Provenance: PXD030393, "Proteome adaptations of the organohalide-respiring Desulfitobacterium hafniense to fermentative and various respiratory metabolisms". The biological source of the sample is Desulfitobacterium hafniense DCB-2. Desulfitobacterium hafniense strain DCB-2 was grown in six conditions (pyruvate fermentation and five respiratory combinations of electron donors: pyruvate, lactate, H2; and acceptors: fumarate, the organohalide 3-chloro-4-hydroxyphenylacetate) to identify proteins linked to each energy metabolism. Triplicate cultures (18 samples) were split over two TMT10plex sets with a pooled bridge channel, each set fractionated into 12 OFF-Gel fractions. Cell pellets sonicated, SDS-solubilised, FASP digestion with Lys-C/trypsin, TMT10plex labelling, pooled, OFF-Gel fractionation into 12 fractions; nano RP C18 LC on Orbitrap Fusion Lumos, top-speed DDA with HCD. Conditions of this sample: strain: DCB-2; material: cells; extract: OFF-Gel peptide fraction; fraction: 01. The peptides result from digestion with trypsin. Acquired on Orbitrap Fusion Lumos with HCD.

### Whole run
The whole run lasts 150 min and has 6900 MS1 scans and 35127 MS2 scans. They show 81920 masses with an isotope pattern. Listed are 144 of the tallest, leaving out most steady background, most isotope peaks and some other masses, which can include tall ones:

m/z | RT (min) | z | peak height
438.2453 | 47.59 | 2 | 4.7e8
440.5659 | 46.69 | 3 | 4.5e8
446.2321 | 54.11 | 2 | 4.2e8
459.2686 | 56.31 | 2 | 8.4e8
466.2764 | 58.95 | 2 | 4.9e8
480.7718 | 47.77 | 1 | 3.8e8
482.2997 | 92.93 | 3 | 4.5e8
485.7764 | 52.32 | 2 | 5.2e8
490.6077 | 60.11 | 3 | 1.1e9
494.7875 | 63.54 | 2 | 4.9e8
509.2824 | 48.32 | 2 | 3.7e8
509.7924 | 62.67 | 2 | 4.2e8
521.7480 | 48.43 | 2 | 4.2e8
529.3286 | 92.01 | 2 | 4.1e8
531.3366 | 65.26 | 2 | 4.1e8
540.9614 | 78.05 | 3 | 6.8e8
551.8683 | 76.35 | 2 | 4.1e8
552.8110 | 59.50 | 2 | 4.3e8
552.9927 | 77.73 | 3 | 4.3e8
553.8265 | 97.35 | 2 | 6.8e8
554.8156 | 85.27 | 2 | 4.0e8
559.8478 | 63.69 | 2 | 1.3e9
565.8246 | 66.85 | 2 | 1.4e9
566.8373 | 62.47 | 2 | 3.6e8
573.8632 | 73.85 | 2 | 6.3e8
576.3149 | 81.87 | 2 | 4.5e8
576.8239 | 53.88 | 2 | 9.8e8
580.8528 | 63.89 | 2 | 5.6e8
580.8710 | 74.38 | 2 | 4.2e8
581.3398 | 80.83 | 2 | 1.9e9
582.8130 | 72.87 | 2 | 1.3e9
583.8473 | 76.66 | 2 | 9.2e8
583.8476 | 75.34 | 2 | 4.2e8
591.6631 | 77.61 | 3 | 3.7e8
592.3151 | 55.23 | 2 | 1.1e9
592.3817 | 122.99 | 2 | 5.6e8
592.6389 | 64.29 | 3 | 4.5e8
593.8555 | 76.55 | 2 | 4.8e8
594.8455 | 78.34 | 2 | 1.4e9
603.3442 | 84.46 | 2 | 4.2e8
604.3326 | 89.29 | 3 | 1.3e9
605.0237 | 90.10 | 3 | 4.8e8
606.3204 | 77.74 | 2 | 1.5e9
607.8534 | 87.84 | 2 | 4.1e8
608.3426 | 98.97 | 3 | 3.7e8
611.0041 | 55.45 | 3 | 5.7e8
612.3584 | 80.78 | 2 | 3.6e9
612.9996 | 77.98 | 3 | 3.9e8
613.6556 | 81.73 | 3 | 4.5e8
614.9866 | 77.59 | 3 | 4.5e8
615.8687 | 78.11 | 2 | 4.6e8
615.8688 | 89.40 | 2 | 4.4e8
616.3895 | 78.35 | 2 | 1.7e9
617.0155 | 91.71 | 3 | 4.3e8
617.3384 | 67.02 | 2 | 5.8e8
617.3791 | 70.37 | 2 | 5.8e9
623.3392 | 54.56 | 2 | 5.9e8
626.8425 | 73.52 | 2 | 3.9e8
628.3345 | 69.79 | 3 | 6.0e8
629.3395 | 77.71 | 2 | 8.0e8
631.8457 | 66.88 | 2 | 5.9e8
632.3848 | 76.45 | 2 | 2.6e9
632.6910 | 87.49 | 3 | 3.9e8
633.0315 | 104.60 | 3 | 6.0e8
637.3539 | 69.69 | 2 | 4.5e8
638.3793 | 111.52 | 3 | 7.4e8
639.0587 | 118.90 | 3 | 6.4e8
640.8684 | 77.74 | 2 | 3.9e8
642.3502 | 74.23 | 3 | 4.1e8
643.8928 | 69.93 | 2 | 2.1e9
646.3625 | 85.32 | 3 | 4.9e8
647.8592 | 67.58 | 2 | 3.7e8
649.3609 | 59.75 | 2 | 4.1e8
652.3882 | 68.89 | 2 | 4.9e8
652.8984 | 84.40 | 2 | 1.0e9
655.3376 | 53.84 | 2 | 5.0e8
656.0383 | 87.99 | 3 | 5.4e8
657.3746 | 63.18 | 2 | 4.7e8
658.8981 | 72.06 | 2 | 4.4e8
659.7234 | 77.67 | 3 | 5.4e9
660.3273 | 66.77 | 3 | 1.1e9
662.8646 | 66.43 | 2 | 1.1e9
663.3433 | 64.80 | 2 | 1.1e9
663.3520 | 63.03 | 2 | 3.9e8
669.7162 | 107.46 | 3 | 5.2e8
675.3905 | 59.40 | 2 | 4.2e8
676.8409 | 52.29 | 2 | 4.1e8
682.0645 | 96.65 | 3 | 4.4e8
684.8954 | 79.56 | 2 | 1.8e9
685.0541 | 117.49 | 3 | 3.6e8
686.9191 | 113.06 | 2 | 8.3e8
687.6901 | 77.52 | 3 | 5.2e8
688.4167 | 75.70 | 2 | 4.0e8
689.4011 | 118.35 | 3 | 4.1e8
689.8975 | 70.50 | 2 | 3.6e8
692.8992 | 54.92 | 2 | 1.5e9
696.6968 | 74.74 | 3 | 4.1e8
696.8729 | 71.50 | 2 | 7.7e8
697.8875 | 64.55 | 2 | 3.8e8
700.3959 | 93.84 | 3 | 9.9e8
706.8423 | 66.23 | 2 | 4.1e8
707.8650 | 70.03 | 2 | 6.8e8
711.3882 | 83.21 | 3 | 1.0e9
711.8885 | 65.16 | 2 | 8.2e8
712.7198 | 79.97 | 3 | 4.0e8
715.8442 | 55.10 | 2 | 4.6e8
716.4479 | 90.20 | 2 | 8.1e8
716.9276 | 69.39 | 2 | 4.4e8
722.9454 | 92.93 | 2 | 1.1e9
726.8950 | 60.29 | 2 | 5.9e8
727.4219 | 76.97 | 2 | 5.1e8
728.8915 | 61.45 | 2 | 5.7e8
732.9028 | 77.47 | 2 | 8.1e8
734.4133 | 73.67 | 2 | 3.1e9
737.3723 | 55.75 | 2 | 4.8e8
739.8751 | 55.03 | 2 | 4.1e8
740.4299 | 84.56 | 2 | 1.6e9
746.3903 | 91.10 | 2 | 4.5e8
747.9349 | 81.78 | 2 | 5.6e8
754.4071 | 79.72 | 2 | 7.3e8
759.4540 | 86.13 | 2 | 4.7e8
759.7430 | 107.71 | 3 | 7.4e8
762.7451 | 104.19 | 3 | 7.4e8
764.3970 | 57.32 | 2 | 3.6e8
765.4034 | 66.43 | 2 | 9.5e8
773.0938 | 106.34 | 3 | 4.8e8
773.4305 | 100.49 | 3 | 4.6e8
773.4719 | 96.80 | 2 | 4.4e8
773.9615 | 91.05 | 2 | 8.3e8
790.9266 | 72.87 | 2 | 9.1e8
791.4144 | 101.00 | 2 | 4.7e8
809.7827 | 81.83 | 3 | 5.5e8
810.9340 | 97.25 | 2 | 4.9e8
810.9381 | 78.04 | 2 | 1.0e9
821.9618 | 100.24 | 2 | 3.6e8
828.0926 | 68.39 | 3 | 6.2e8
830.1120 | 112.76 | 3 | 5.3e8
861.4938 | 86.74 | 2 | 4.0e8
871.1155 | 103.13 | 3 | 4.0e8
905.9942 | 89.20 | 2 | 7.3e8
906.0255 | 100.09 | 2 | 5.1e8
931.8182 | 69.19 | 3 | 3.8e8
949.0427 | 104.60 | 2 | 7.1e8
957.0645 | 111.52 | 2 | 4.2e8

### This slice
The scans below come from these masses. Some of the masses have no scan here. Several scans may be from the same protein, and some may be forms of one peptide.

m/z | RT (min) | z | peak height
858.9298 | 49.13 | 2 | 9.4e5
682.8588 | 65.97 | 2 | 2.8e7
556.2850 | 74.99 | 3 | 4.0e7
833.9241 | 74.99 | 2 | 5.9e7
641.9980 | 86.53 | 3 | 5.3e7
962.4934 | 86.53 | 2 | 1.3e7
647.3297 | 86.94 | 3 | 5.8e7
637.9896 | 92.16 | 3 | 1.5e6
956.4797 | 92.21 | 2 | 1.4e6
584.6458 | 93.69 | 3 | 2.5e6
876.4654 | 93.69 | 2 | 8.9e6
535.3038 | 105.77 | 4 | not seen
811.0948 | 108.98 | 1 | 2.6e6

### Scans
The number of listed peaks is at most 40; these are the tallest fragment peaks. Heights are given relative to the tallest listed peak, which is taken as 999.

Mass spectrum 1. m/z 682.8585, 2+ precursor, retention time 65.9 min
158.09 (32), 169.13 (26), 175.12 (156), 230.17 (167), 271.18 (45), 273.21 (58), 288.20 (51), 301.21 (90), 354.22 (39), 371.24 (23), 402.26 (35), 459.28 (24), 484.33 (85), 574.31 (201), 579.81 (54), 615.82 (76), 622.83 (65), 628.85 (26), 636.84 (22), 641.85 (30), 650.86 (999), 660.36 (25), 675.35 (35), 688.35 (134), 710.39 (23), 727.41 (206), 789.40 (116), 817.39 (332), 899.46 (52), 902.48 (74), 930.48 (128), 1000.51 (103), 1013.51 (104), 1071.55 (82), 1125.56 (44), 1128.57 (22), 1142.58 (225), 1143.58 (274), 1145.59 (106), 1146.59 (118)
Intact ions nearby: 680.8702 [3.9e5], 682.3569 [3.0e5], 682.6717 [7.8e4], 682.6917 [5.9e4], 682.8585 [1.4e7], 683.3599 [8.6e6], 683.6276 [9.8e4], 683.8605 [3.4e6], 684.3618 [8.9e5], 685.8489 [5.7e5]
Peak identities: 158.09 (y1-NH3) | 175.12 (y1) | 230.17 (cleaved tag) | 271.18 (y2-NH3) | 273.21 (a1) | 288.20 (y2) | 301.21 (b1) | 371.24 (y3-CH4SO) | 402.26 (b2) | 459.28 (b3) | 484.33 (y4-CH4SO) | 574.31 (b4) | 650.86 (precursor-CH4SO(2+)) | 660.36 (a5) | 688.35 (b5) | 727.41 (y6-CH4SO) | 789.40 (a6) | 817.39 (b6) | 899.46 (y8-CH4SO) | 902.48 (a7) | 930.48 (b7) | 1000.51 (y9-CH4SO) | 1013.51 (b8-CH4SO)
Interpretation: [TMT6plex]-ATGDNELM[Oxidation]IR [firm, 99%]
From: Inner-membrane translocator (Dhaf_2829, B8FXD4)

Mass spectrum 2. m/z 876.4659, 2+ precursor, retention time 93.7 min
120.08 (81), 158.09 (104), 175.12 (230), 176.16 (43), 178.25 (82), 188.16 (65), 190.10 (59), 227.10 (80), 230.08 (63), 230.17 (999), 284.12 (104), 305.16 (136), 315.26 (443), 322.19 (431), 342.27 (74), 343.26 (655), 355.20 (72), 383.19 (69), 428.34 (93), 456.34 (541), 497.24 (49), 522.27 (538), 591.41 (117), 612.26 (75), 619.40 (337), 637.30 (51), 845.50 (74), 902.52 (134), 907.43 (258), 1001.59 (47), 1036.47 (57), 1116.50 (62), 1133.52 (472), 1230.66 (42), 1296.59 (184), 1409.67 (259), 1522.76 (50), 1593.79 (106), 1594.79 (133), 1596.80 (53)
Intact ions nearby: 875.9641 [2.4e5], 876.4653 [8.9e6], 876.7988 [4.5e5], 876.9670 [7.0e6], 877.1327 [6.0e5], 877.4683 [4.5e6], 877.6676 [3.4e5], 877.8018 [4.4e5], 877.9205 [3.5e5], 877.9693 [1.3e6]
Peak identities: 120.08 (immonium F) | 158.09 (y1-NH3) | 175.12 (y1) | 227.10 (internal PE) | 230.08 (internal ND) | 230.17 (cleaved tag) | 284.12 (internal PEG) | 305.16 (y2-NH3) | 315.26 (a1) | 322.19 (y2) | 343.26 (b1) | 383.19 (internal PEGV) | 428.34 (a2) | 456.34 (b2) | 497.24 (internal PEGVN) | 522.27 (y4) | 591.41 (a3) | 612.26 (internal PEGVND) | 619.40 (b3) | 637.30 (y5) | 845.50 (b5) | 902.52 (b6) | 907.43 (y8) | 1001.59 (b7) | 1036.47 (y9) | 1116.50 (y10-NH3) | 1133.52 (y10) | 1230.66 (b9) | 1296.59 (y11) | 1409.67 (y12)
Interpretation: [TMT6plex]-ILYPEGVNDAEFR [firm, 99%]
From: Alanine--glyoxylate transaminase (Dhaf_4850, B8G0A9)

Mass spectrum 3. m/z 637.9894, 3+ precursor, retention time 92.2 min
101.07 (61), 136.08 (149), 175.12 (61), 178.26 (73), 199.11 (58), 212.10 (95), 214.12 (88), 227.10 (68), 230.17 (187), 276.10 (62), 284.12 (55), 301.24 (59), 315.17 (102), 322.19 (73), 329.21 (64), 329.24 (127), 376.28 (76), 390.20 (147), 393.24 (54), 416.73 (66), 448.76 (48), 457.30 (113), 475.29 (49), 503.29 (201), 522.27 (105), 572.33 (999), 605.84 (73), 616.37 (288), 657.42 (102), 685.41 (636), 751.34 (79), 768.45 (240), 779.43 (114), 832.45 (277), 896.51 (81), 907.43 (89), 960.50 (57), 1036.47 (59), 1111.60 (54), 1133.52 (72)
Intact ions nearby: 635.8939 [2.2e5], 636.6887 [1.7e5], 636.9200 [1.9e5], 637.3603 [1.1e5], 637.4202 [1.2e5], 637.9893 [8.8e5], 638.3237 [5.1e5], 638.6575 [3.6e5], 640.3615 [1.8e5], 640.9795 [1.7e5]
Compared with scan 2, the neutral mass is about 160.03 Da heavier. Recurring here: scan 2's y1, y2, y4, y8, y9 and y10. Shifted by that mass: scan 2's b1 to 503.29 (b2 here), b2 to 616.37 (b3 here), b3 to 779.43 (b4 here).
Peak identities: 136.08 (immonium Y) | 175.12 (y1) | 230.17 (cleaved tag) | 284.12 (internal PEG) | 322.19 (y2) | 390.20 (b1) | 475.29 (a2) | 503.29 (b2) | 522.27 (y4) | 616.37 (b3) | 751.34 (y6) | 779.43 (b4) | 907.43 (y8) | 1036.47 (y9) | 1133.52 (y10)
Interpretation: [TMT6plex]-C[Carbamidomethyl]ILYPEGVNDAEFR [firm, 99%]
From: Alanine--glyoxylate transaminase (Dhaf_4850, B8G0A9)

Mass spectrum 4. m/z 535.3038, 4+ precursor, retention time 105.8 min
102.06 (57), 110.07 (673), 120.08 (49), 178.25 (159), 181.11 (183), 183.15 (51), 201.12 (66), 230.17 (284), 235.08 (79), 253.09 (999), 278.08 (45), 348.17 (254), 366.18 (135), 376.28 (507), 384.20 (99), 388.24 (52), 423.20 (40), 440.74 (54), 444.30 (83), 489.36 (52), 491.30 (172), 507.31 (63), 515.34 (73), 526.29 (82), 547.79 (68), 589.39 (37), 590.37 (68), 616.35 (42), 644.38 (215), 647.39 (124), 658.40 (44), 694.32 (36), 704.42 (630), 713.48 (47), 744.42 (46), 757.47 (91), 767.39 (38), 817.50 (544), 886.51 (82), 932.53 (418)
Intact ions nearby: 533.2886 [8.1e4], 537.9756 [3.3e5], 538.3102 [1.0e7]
Peak identities: 102.06 (immonium E) | 110.07 (immonium H) | 230.17 (cleaved tag) | 348.17 (internal HVE-H2O) | 366.18 (internal HVE) | 376.28 (y1) | 384.20 (b5(2+)) | 440.74 (b6(2+)) | 547.79 (b8(2+)) | 589.39 (y3) | 767.39 (b5)
Interpretation: [TMT6plex]-GHVEDIVDEVVQNVK[TMT6plex] [good, 90%]
From: Phage shock protein C, PspC (Dhaf_1319, B8G257)

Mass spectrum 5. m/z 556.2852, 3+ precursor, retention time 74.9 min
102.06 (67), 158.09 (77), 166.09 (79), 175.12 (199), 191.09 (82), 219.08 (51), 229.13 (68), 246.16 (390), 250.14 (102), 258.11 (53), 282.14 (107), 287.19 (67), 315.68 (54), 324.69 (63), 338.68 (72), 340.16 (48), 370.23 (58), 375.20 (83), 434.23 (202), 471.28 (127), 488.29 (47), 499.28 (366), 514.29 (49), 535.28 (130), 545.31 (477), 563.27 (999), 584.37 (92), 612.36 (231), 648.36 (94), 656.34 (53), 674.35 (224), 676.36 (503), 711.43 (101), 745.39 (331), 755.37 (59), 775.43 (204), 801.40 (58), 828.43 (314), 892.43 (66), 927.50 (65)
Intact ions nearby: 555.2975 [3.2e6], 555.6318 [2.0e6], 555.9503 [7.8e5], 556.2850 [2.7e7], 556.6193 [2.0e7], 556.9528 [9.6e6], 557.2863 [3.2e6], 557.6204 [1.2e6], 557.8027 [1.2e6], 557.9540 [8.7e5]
Peak identities: 102.06 (immonium E) | 158.09 (y1-NH3) | 175.12 (y1) | 191.09 (internal M[Oxidation]A-CO) | 219.08 (internal M[Oxidation]A) | 229.13 (y2-NH3) | 246.16 (y2) | 258.11 (internal AEG) | 287.19 (b1) | 370.23 (b2-CH4SO) | 375.20 (y3) | 434.23 (b2) | 488.29 (y4) | 499.28 (b3-CH4SO) | 535.28 (a3) | 545.31 (y5) | 563.27 (b3) | 612.36 (b4-CH4SO) | 648.36 (a4) | 656.34 (y6-H2O) | 674.35 (y6) | 676.36 (b4) | 711.43 (b5-CH4SO) | 745.39 (y7) | 775.43 (b5) | 828.43 (y8-CH4SO) | 892.43 (y8) | 927.50 (y9-CH4SO)
Interpretation: [TMT6plex]-GM[Oxidation]ELVM[Oxidation]AEGLEAR [firm, 99%]
From: Alanine--glyoxylate transaminase (Dhaf_4850, B8G0A9)

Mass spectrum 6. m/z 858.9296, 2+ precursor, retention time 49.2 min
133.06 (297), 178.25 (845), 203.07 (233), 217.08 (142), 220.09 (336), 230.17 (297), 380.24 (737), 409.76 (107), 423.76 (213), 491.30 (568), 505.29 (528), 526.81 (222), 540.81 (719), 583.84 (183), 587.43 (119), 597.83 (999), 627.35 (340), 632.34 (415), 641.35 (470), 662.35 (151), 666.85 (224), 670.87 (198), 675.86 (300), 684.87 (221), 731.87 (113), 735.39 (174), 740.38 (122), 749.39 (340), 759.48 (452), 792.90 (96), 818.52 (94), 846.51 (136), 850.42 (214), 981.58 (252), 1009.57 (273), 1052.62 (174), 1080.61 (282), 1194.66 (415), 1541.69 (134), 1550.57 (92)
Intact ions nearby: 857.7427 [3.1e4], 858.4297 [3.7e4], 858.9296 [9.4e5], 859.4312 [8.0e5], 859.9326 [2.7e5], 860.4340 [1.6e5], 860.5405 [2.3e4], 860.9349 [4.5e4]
Peak identities: 133.06 (y1) | 203.07 (y2-NH3) | 217.08 (internal SE) | 220.09 (y2) | 230.17 (cleaved tag) | 540.81 (b6(2+)) | 587.43 (b1) | 597.83 (b7(2+)) | 632.34 (b8-H2O(2+)) | 641.35 (b8(2+)) | 675.86 (b9-H2O(2+)) | 684.87 (b9(2+)) | 740.38 (b10-H2O(2+)) | 749.39 (b10(2+)) | 759.48 (b3) | 792.90 (b11(2+)) | 818.52 (a4) | 846.51 (b4) | 850.42 (precursor-NH3(2+)) | 981.58 (a5) | 1009.57 (b5) | 1052.62 (a6) | 1080.61 (b6) | 1194.66 (b7)
Interpretation: [TMT6plex]-K[TMT6plex]GDSYANSSESN [firm, 99%]
From: Inner-membrane translocator (Dhaf_2829, B8FXD4)

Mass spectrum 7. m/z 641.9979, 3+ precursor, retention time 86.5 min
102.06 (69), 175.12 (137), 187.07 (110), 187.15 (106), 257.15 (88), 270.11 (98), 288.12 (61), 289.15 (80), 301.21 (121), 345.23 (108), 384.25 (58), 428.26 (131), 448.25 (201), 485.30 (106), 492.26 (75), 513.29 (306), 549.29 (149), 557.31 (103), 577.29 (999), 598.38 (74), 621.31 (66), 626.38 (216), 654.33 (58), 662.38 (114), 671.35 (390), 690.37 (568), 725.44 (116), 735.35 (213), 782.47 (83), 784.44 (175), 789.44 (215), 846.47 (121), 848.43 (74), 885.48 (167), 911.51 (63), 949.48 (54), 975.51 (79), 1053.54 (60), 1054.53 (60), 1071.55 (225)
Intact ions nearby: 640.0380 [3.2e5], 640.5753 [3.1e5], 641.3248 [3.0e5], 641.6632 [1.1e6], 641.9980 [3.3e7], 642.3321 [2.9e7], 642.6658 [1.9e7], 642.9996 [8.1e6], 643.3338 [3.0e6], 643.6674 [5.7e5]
Peak identities: 102.06 (immonium E) | 175.12 (y1) | 187.07 (internal GE) | 270.11 (internal GET-H2O) | 288.12 (internal GET) | 301.21 (b1) | 345.23 (y3) | 384.25 (b2-CH4SO) | 428.26 (y4-CH4SO) | 448.25 (b2) | 492.26 (y4) | 513.29 (b3-CH4SO) | 549.29 (a3) | 557.31 (y5-CH4SO) | 577.29 (b3) | 621.31 (y5) | 626.38 (b4-CH4SO) | 662.38 (a4) | 671.35 (y6-CH4SO) | 690.37 (b4) | 725.44 (b5-CH4SO) | 735.35 (y6) | 782.47 (b6-CH4SO) | 784.44 (y7-CH4SO) | 789.44 (b5) | 846.47 (b6) | 848.43 (y7) | 885.48 (y8-CH4SO) | 911.51 (b7-CH4SO) | 949.48 (y8) | 975.51 (b7) | 1071.55 (y10-CH4SO)
Interpretation: [TMT6plex]-AM[Oxidation]ELVGETLNEM[Oxidation]GLR [firm, 99%]
From: Alanine--glyoxylate transaminase (Dhaf_4850, B8G0A9)

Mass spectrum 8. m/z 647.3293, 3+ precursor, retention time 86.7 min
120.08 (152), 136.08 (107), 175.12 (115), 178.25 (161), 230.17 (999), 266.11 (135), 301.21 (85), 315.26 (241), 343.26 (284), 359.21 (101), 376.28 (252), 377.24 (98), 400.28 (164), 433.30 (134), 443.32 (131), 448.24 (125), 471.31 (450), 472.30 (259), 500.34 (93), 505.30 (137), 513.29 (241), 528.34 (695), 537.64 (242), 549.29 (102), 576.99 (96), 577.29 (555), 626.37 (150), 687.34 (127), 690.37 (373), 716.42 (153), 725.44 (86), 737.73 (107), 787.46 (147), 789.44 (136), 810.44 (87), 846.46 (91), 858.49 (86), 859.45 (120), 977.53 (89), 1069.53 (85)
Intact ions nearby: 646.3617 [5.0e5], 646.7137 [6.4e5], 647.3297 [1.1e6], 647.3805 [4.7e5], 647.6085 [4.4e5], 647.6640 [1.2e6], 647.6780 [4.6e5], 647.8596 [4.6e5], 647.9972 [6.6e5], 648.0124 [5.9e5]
Compared with scan 7, this peptide measures about 15.99 Da heavier. The peaks in common include scan 7's b1, b2, b3, b4, b5, b6 and y1.
Peak identities: 175.12 (y1) | 230.17 (cleaved tag) | 301.21 (b1) | 448.24 (b2) | 513.29 (b3-CH4SO) | 549.29 (a3) | 577.29 (b3) | 626.37 (b4-CH4SO) | 690.37 (b4) | 725.44 (b5-CH4SO) | 789.44 (b5) | 846.46 (b6)
Interpretation: [TMT6plex]-AM[Oxidation]ELVGETLNEM[Dioxidation]GLR [good, 85%]
From: Alanine--glyoxylate transaminase (Dhaf_4850, B8G0A9)

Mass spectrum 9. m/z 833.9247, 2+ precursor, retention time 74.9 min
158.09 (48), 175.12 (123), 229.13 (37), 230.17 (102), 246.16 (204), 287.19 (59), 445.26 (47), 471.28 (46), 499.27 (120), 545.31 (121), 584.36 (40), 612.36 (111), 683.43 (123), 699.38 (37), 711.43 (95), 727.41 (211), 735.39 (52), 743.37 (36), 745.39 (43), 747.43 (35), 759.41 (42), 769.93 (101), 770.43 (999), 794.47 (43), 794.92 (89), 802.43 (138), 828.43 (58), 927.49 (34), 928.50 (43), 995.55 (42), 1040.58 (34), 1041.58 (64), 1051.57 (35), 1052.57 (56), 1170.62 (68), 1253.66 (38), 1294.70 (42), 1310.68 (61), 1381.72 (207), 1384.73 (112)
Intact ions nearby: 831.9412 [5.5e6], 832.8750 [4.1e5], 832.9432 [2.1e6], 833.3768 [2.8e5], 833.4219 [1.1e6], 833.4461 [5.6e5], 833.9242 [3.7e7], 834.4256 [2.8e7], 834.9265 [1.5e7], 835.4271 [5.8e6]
The same neutral mass as scan 5, at another charge and at about the same time. Recurring here: scan 5's b1, y1, y2, y5 and y7.
Peak identities: 158.09 (y1-NH3) | 175.12 (y1) | 229.13 (y2-NH3) | 230.17 (cleaved tag) | 246.16 (y2) | 287.19 (b1) | 499.27 (b3-CH4SO) | 545.31 (y5) | 612.36 (b4-CH4SO) | 711.43 (b5-CH4SO) | 745.39 (y7) | 828.43 (y8-CH4SO) | 927.49 (y9-CH4SO) | 1040.58 (y10-CH4SO)
Interpretation: [TMT6plex]-GM[Oxidation]ELVM[Oxidation]AEGLEAR [good, 90%]
From: Alanine--glyoxylate transaminase (Dhaf_4850, B8G0A9)

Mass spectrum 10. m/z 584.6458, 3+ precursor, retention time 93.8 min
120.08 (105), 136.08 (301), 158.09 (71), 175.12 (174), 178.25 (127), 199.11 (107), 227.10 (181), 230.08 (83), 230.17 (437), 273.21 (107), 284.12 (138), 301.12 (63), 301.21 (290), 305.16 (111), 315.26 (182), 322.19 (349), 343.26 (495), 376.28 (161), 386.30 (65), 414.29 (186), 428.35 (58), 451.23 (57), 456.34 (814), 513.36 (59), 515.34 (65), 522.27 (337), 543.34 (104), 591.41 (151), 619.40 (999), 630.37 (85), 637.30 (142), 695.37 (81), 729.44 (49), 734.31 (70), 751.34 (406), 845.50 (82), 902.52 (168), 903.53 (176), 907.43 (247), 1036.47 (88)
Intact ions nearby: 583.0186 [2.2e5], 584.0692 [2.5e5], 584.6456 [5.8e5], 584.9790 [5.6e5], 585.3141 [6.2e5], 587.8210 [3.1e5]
The same neutral mass as scan 2, in a different charge state and at about the same time. The peaks in common include scan 2's b5, b6, y1, y2, y4, y5, y8 and y9.
Peak identities: 120.08 (immonium F) | 136.08 (immonium Y) | 158.09 (y1-NH3) | 175.12 (y1) | 199.11 (internal PE-CO) | 227.10 (internal PE) | 230.08 (internal ND) | 230.17 (cleaved tag) | 284.12 (internal PEG) | 301.12 (internal NDA) | 305.16 (y2-NH3) | 315.26 (a1) | 322.19 (y2) | 343.26 (b1) | 428.35 (a2) | 451.23 (y3) | 456.34 (b2) | 522.27 (y4) | 591.41 (a3) | 619.40 (b3) | 637.30 (y5) | 734.31 (y6-NH3) | 751.34 (y6) | 845.50 (b5) | 902.52 (b6) | 903.53 (b6 iso1) | 907.43 (y8) | 1036.47 (y9)
Interpretation: [TMT6plex]-ILYPEGVNDAEFR [firm, 99%]
From: Alanine--glyoxylate transaminase (Dhaf_4850, B8G0A9)

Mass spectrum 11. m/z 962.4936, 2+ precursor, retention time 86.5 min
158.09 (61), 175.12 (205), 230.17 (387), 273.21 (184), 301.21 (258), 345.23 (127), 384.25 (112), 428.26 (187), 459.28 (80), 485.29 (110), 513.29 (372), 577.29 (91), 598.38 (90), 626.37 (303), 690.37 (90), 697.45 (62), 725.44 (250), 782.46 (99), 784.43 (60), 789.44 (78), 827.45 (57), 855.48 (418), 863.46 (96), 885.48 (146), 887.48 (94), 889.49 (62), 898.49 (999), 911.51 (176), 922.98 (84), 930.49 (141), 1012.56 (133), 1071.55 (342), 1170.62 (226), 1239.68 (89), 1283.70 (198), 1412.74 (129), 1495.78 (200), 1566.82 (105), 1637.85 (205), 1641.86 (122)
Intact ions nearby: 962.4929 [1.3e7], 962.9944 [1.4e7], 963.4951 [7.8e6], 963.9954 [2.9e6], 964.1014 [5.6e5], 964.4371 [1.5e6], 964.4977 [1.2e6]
The same neutral mass as scan 7, in a different charge state and at about the same time. Recurring here: scan 7's b1, b3, b4, b5, y1 and y3.
Peak identities: 158.09 (y1-NH3) | 175.12 (y1) | 230.17 (cleaved tag) | 273.21 (a1) | 301.21 (b1) | 345.23 (y3) | 384.25 (b2-CH4SO) | 428.26 (y4-CH4SO) | 513.29 (b3-CH4SO) | 577.29 (b3) | 626.37 (b4-CH4SO) | 690.37 (b4) | 725.44 (b5-CH4SO) | 782.46 (b6-CH4SO) | 784.43 (y7-CH4SO) | 789.44 (b5) | 885.48 (y8-CH4SO) | 911.51 (b7-CH4SO) | 930.49 (precursor-CH4SO(2+)) | 1012.56 (b8-CH4SO) | 1071.55 (y10-CH4SO) | 1170.62 (y11-CH4SO) | 1239.68 (b10-CH4SO) | 1283.70 (y12-CH4SO) | 1412.74 (y13-CH4SO)
Interpretation: [TMT6plex]-AM[Oxidation]ELVGETLNEM[Oxidation]GLR [good, 90%]
From: Alanine--glyoxylate transaminase (Dhaf_4850, B8G0A9)

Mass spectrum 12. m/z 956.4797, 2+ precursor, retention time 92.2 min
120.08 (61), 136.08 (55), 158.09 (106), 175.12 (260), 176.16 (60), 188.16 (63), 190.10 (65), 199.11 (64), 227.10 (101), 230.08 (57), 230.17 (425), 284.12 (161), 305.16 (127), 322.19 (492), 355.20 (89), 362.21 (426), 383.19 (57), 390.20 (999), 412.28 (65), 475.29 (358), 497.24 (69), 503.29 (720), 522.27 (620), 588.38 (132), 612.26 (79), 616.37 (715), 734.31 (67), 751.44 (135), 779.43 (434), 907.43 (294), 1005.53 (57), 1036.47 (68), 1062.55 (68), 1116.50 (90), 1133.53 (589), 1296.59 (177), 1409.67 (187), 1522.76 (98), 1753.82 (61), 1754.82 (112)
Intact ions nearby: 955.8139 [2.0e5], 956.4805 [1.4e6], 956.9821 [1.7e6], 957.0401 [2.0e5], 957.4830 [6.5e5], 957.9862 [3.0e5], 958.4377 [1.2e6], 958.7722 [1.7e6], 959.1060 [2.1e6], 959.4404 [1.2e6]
The same neutral mass as scan 3, in a different charge state and at about the same time. The peaks in common include that scan's b3, b4, y1, y2, y4, y8, y9 and y10.
Peak identities: 120.08 (immonium F) | 136.08 (immonium Y) | 158.09 (y1-NH3) | 175.12 (y1) | 199.11 (internal PE-CO) | 227.10 (internal PE) | 230.08 (internal ND) | 230.17 (cleaved tag) | 284.12 (internal PEG) | 305.16 (y2-NH3) | 322.19 (y2) | 362.21 (a1) | 383.19 (internal PEGV) | 390.20 (b1) | 475.29 (a2) | 497.24 (internal PEGVN) | 503.29 (b2) | 522.27 (y4) | 588.38 (a3) | 612.26 (internal PEGVND) | 616.37 (b3) | 734.31 (y6-NH3) | 751.44 (a4) | 779.43 (b4) | 907.43 (y8) | 1005.53 (b6) | 1036.47 (y9) | 1062.55 (b7) | 1116.50 (y10-NH3) | 1133.53 (y10) | 1296.59 (y11) | 1409.67 (y12) | 1522.76 (y13)
Interpretation: [TMT6plex]-C[Carbamidomethyl]ILYPEGVNDAEFR [firm, 99%]
From: Alanine--glyoxylate transaminase (Dhaf_4850, B8G0A9)

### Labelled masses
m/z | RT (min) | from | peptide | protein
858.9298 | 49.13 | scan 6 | [TMT6plex]-K[TMT6plex]GDSYANSSESN | Inner-membrane translocator (B8FXD4)
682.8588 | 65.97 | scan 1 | [TMT6plex]-ATGDNELM[Oxidation]IR | Inner-membrane translocator (B8FXD4)
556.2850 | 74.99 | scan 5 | [TMT6plex]-GM[Oxidation]ELVM[Oxidation]AEGLEAR | Alanine--glyoxylate transaminase (B8G0A9)
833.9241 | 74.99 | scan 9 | [TMT6plex]-GM[Oxidation]ELVM[Oxidation]AEGLEAR | Alanine--glyoxylate transaminase (B8G0A9)
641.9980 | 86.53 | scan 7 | [TMT6plex]-AM[Oxidation]ELVGETLNEM[Oxidation]GLR | Alanine--glyoxylate transaminase (B8G0A9)
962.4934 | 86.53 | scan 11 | [TMT6plex]-AM[Oxidation]ELVGETLNEM[Oxidation]GLR | Alanine--glyoxylate transaminase (B8G0A9)
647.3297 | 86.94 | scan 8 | [TMT6plex]-AM[Oxidation]ELVGETLNEM[Dioxidation]GLR | Alanine--glyoxylate transaminase (B8G0A9)
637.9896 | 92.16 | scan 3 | [TMT6plex]-C[Carbamidomethyl]ILYPEGVNDAEFR | Alanine--glyoxylate transaminase (B8G0A9)
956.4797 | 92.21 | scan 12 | [TMT6plex]-C[Carbamidomethyl]ILYPEGVNDAEFR | Alanine--glyoxylate transaminase (B8G0A9)
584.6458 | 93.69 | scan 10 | [TMT6plex]-ILYPEGVNDAEFR | Alanine--glyoxylate transaminase (B8G0A9)
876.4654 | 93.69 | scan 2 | [TMT6plex]-ILYPEGVNDAEFR | Alanine--glyoxylate transaminase (B8G0A9)
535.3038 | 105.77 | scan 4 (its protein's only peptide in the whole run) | [TMT6plex]-GHVEDIVDEVVQNVK[TMT6plex] | Phage shock protein C, PspC (B8G257) (rests on one peptide)
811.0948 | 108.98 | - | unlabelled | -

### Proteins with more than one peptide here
- Scans 1 and 6: 2 peptides of Inner-membrane translocator (Dhaf_2829, B8FXD4). These scans cover residues 164-173 and 298-309 of its 309 residues.
- Scans 2, 3, 5, 7, 8, 9, 10, 11 and 12: 4 peptides of Alanine--glyoxylate transaminase (Dhaf_4850, B8G0A9). These scans cover residues 258-270, 305-318 and 356-370 of its 390 residues.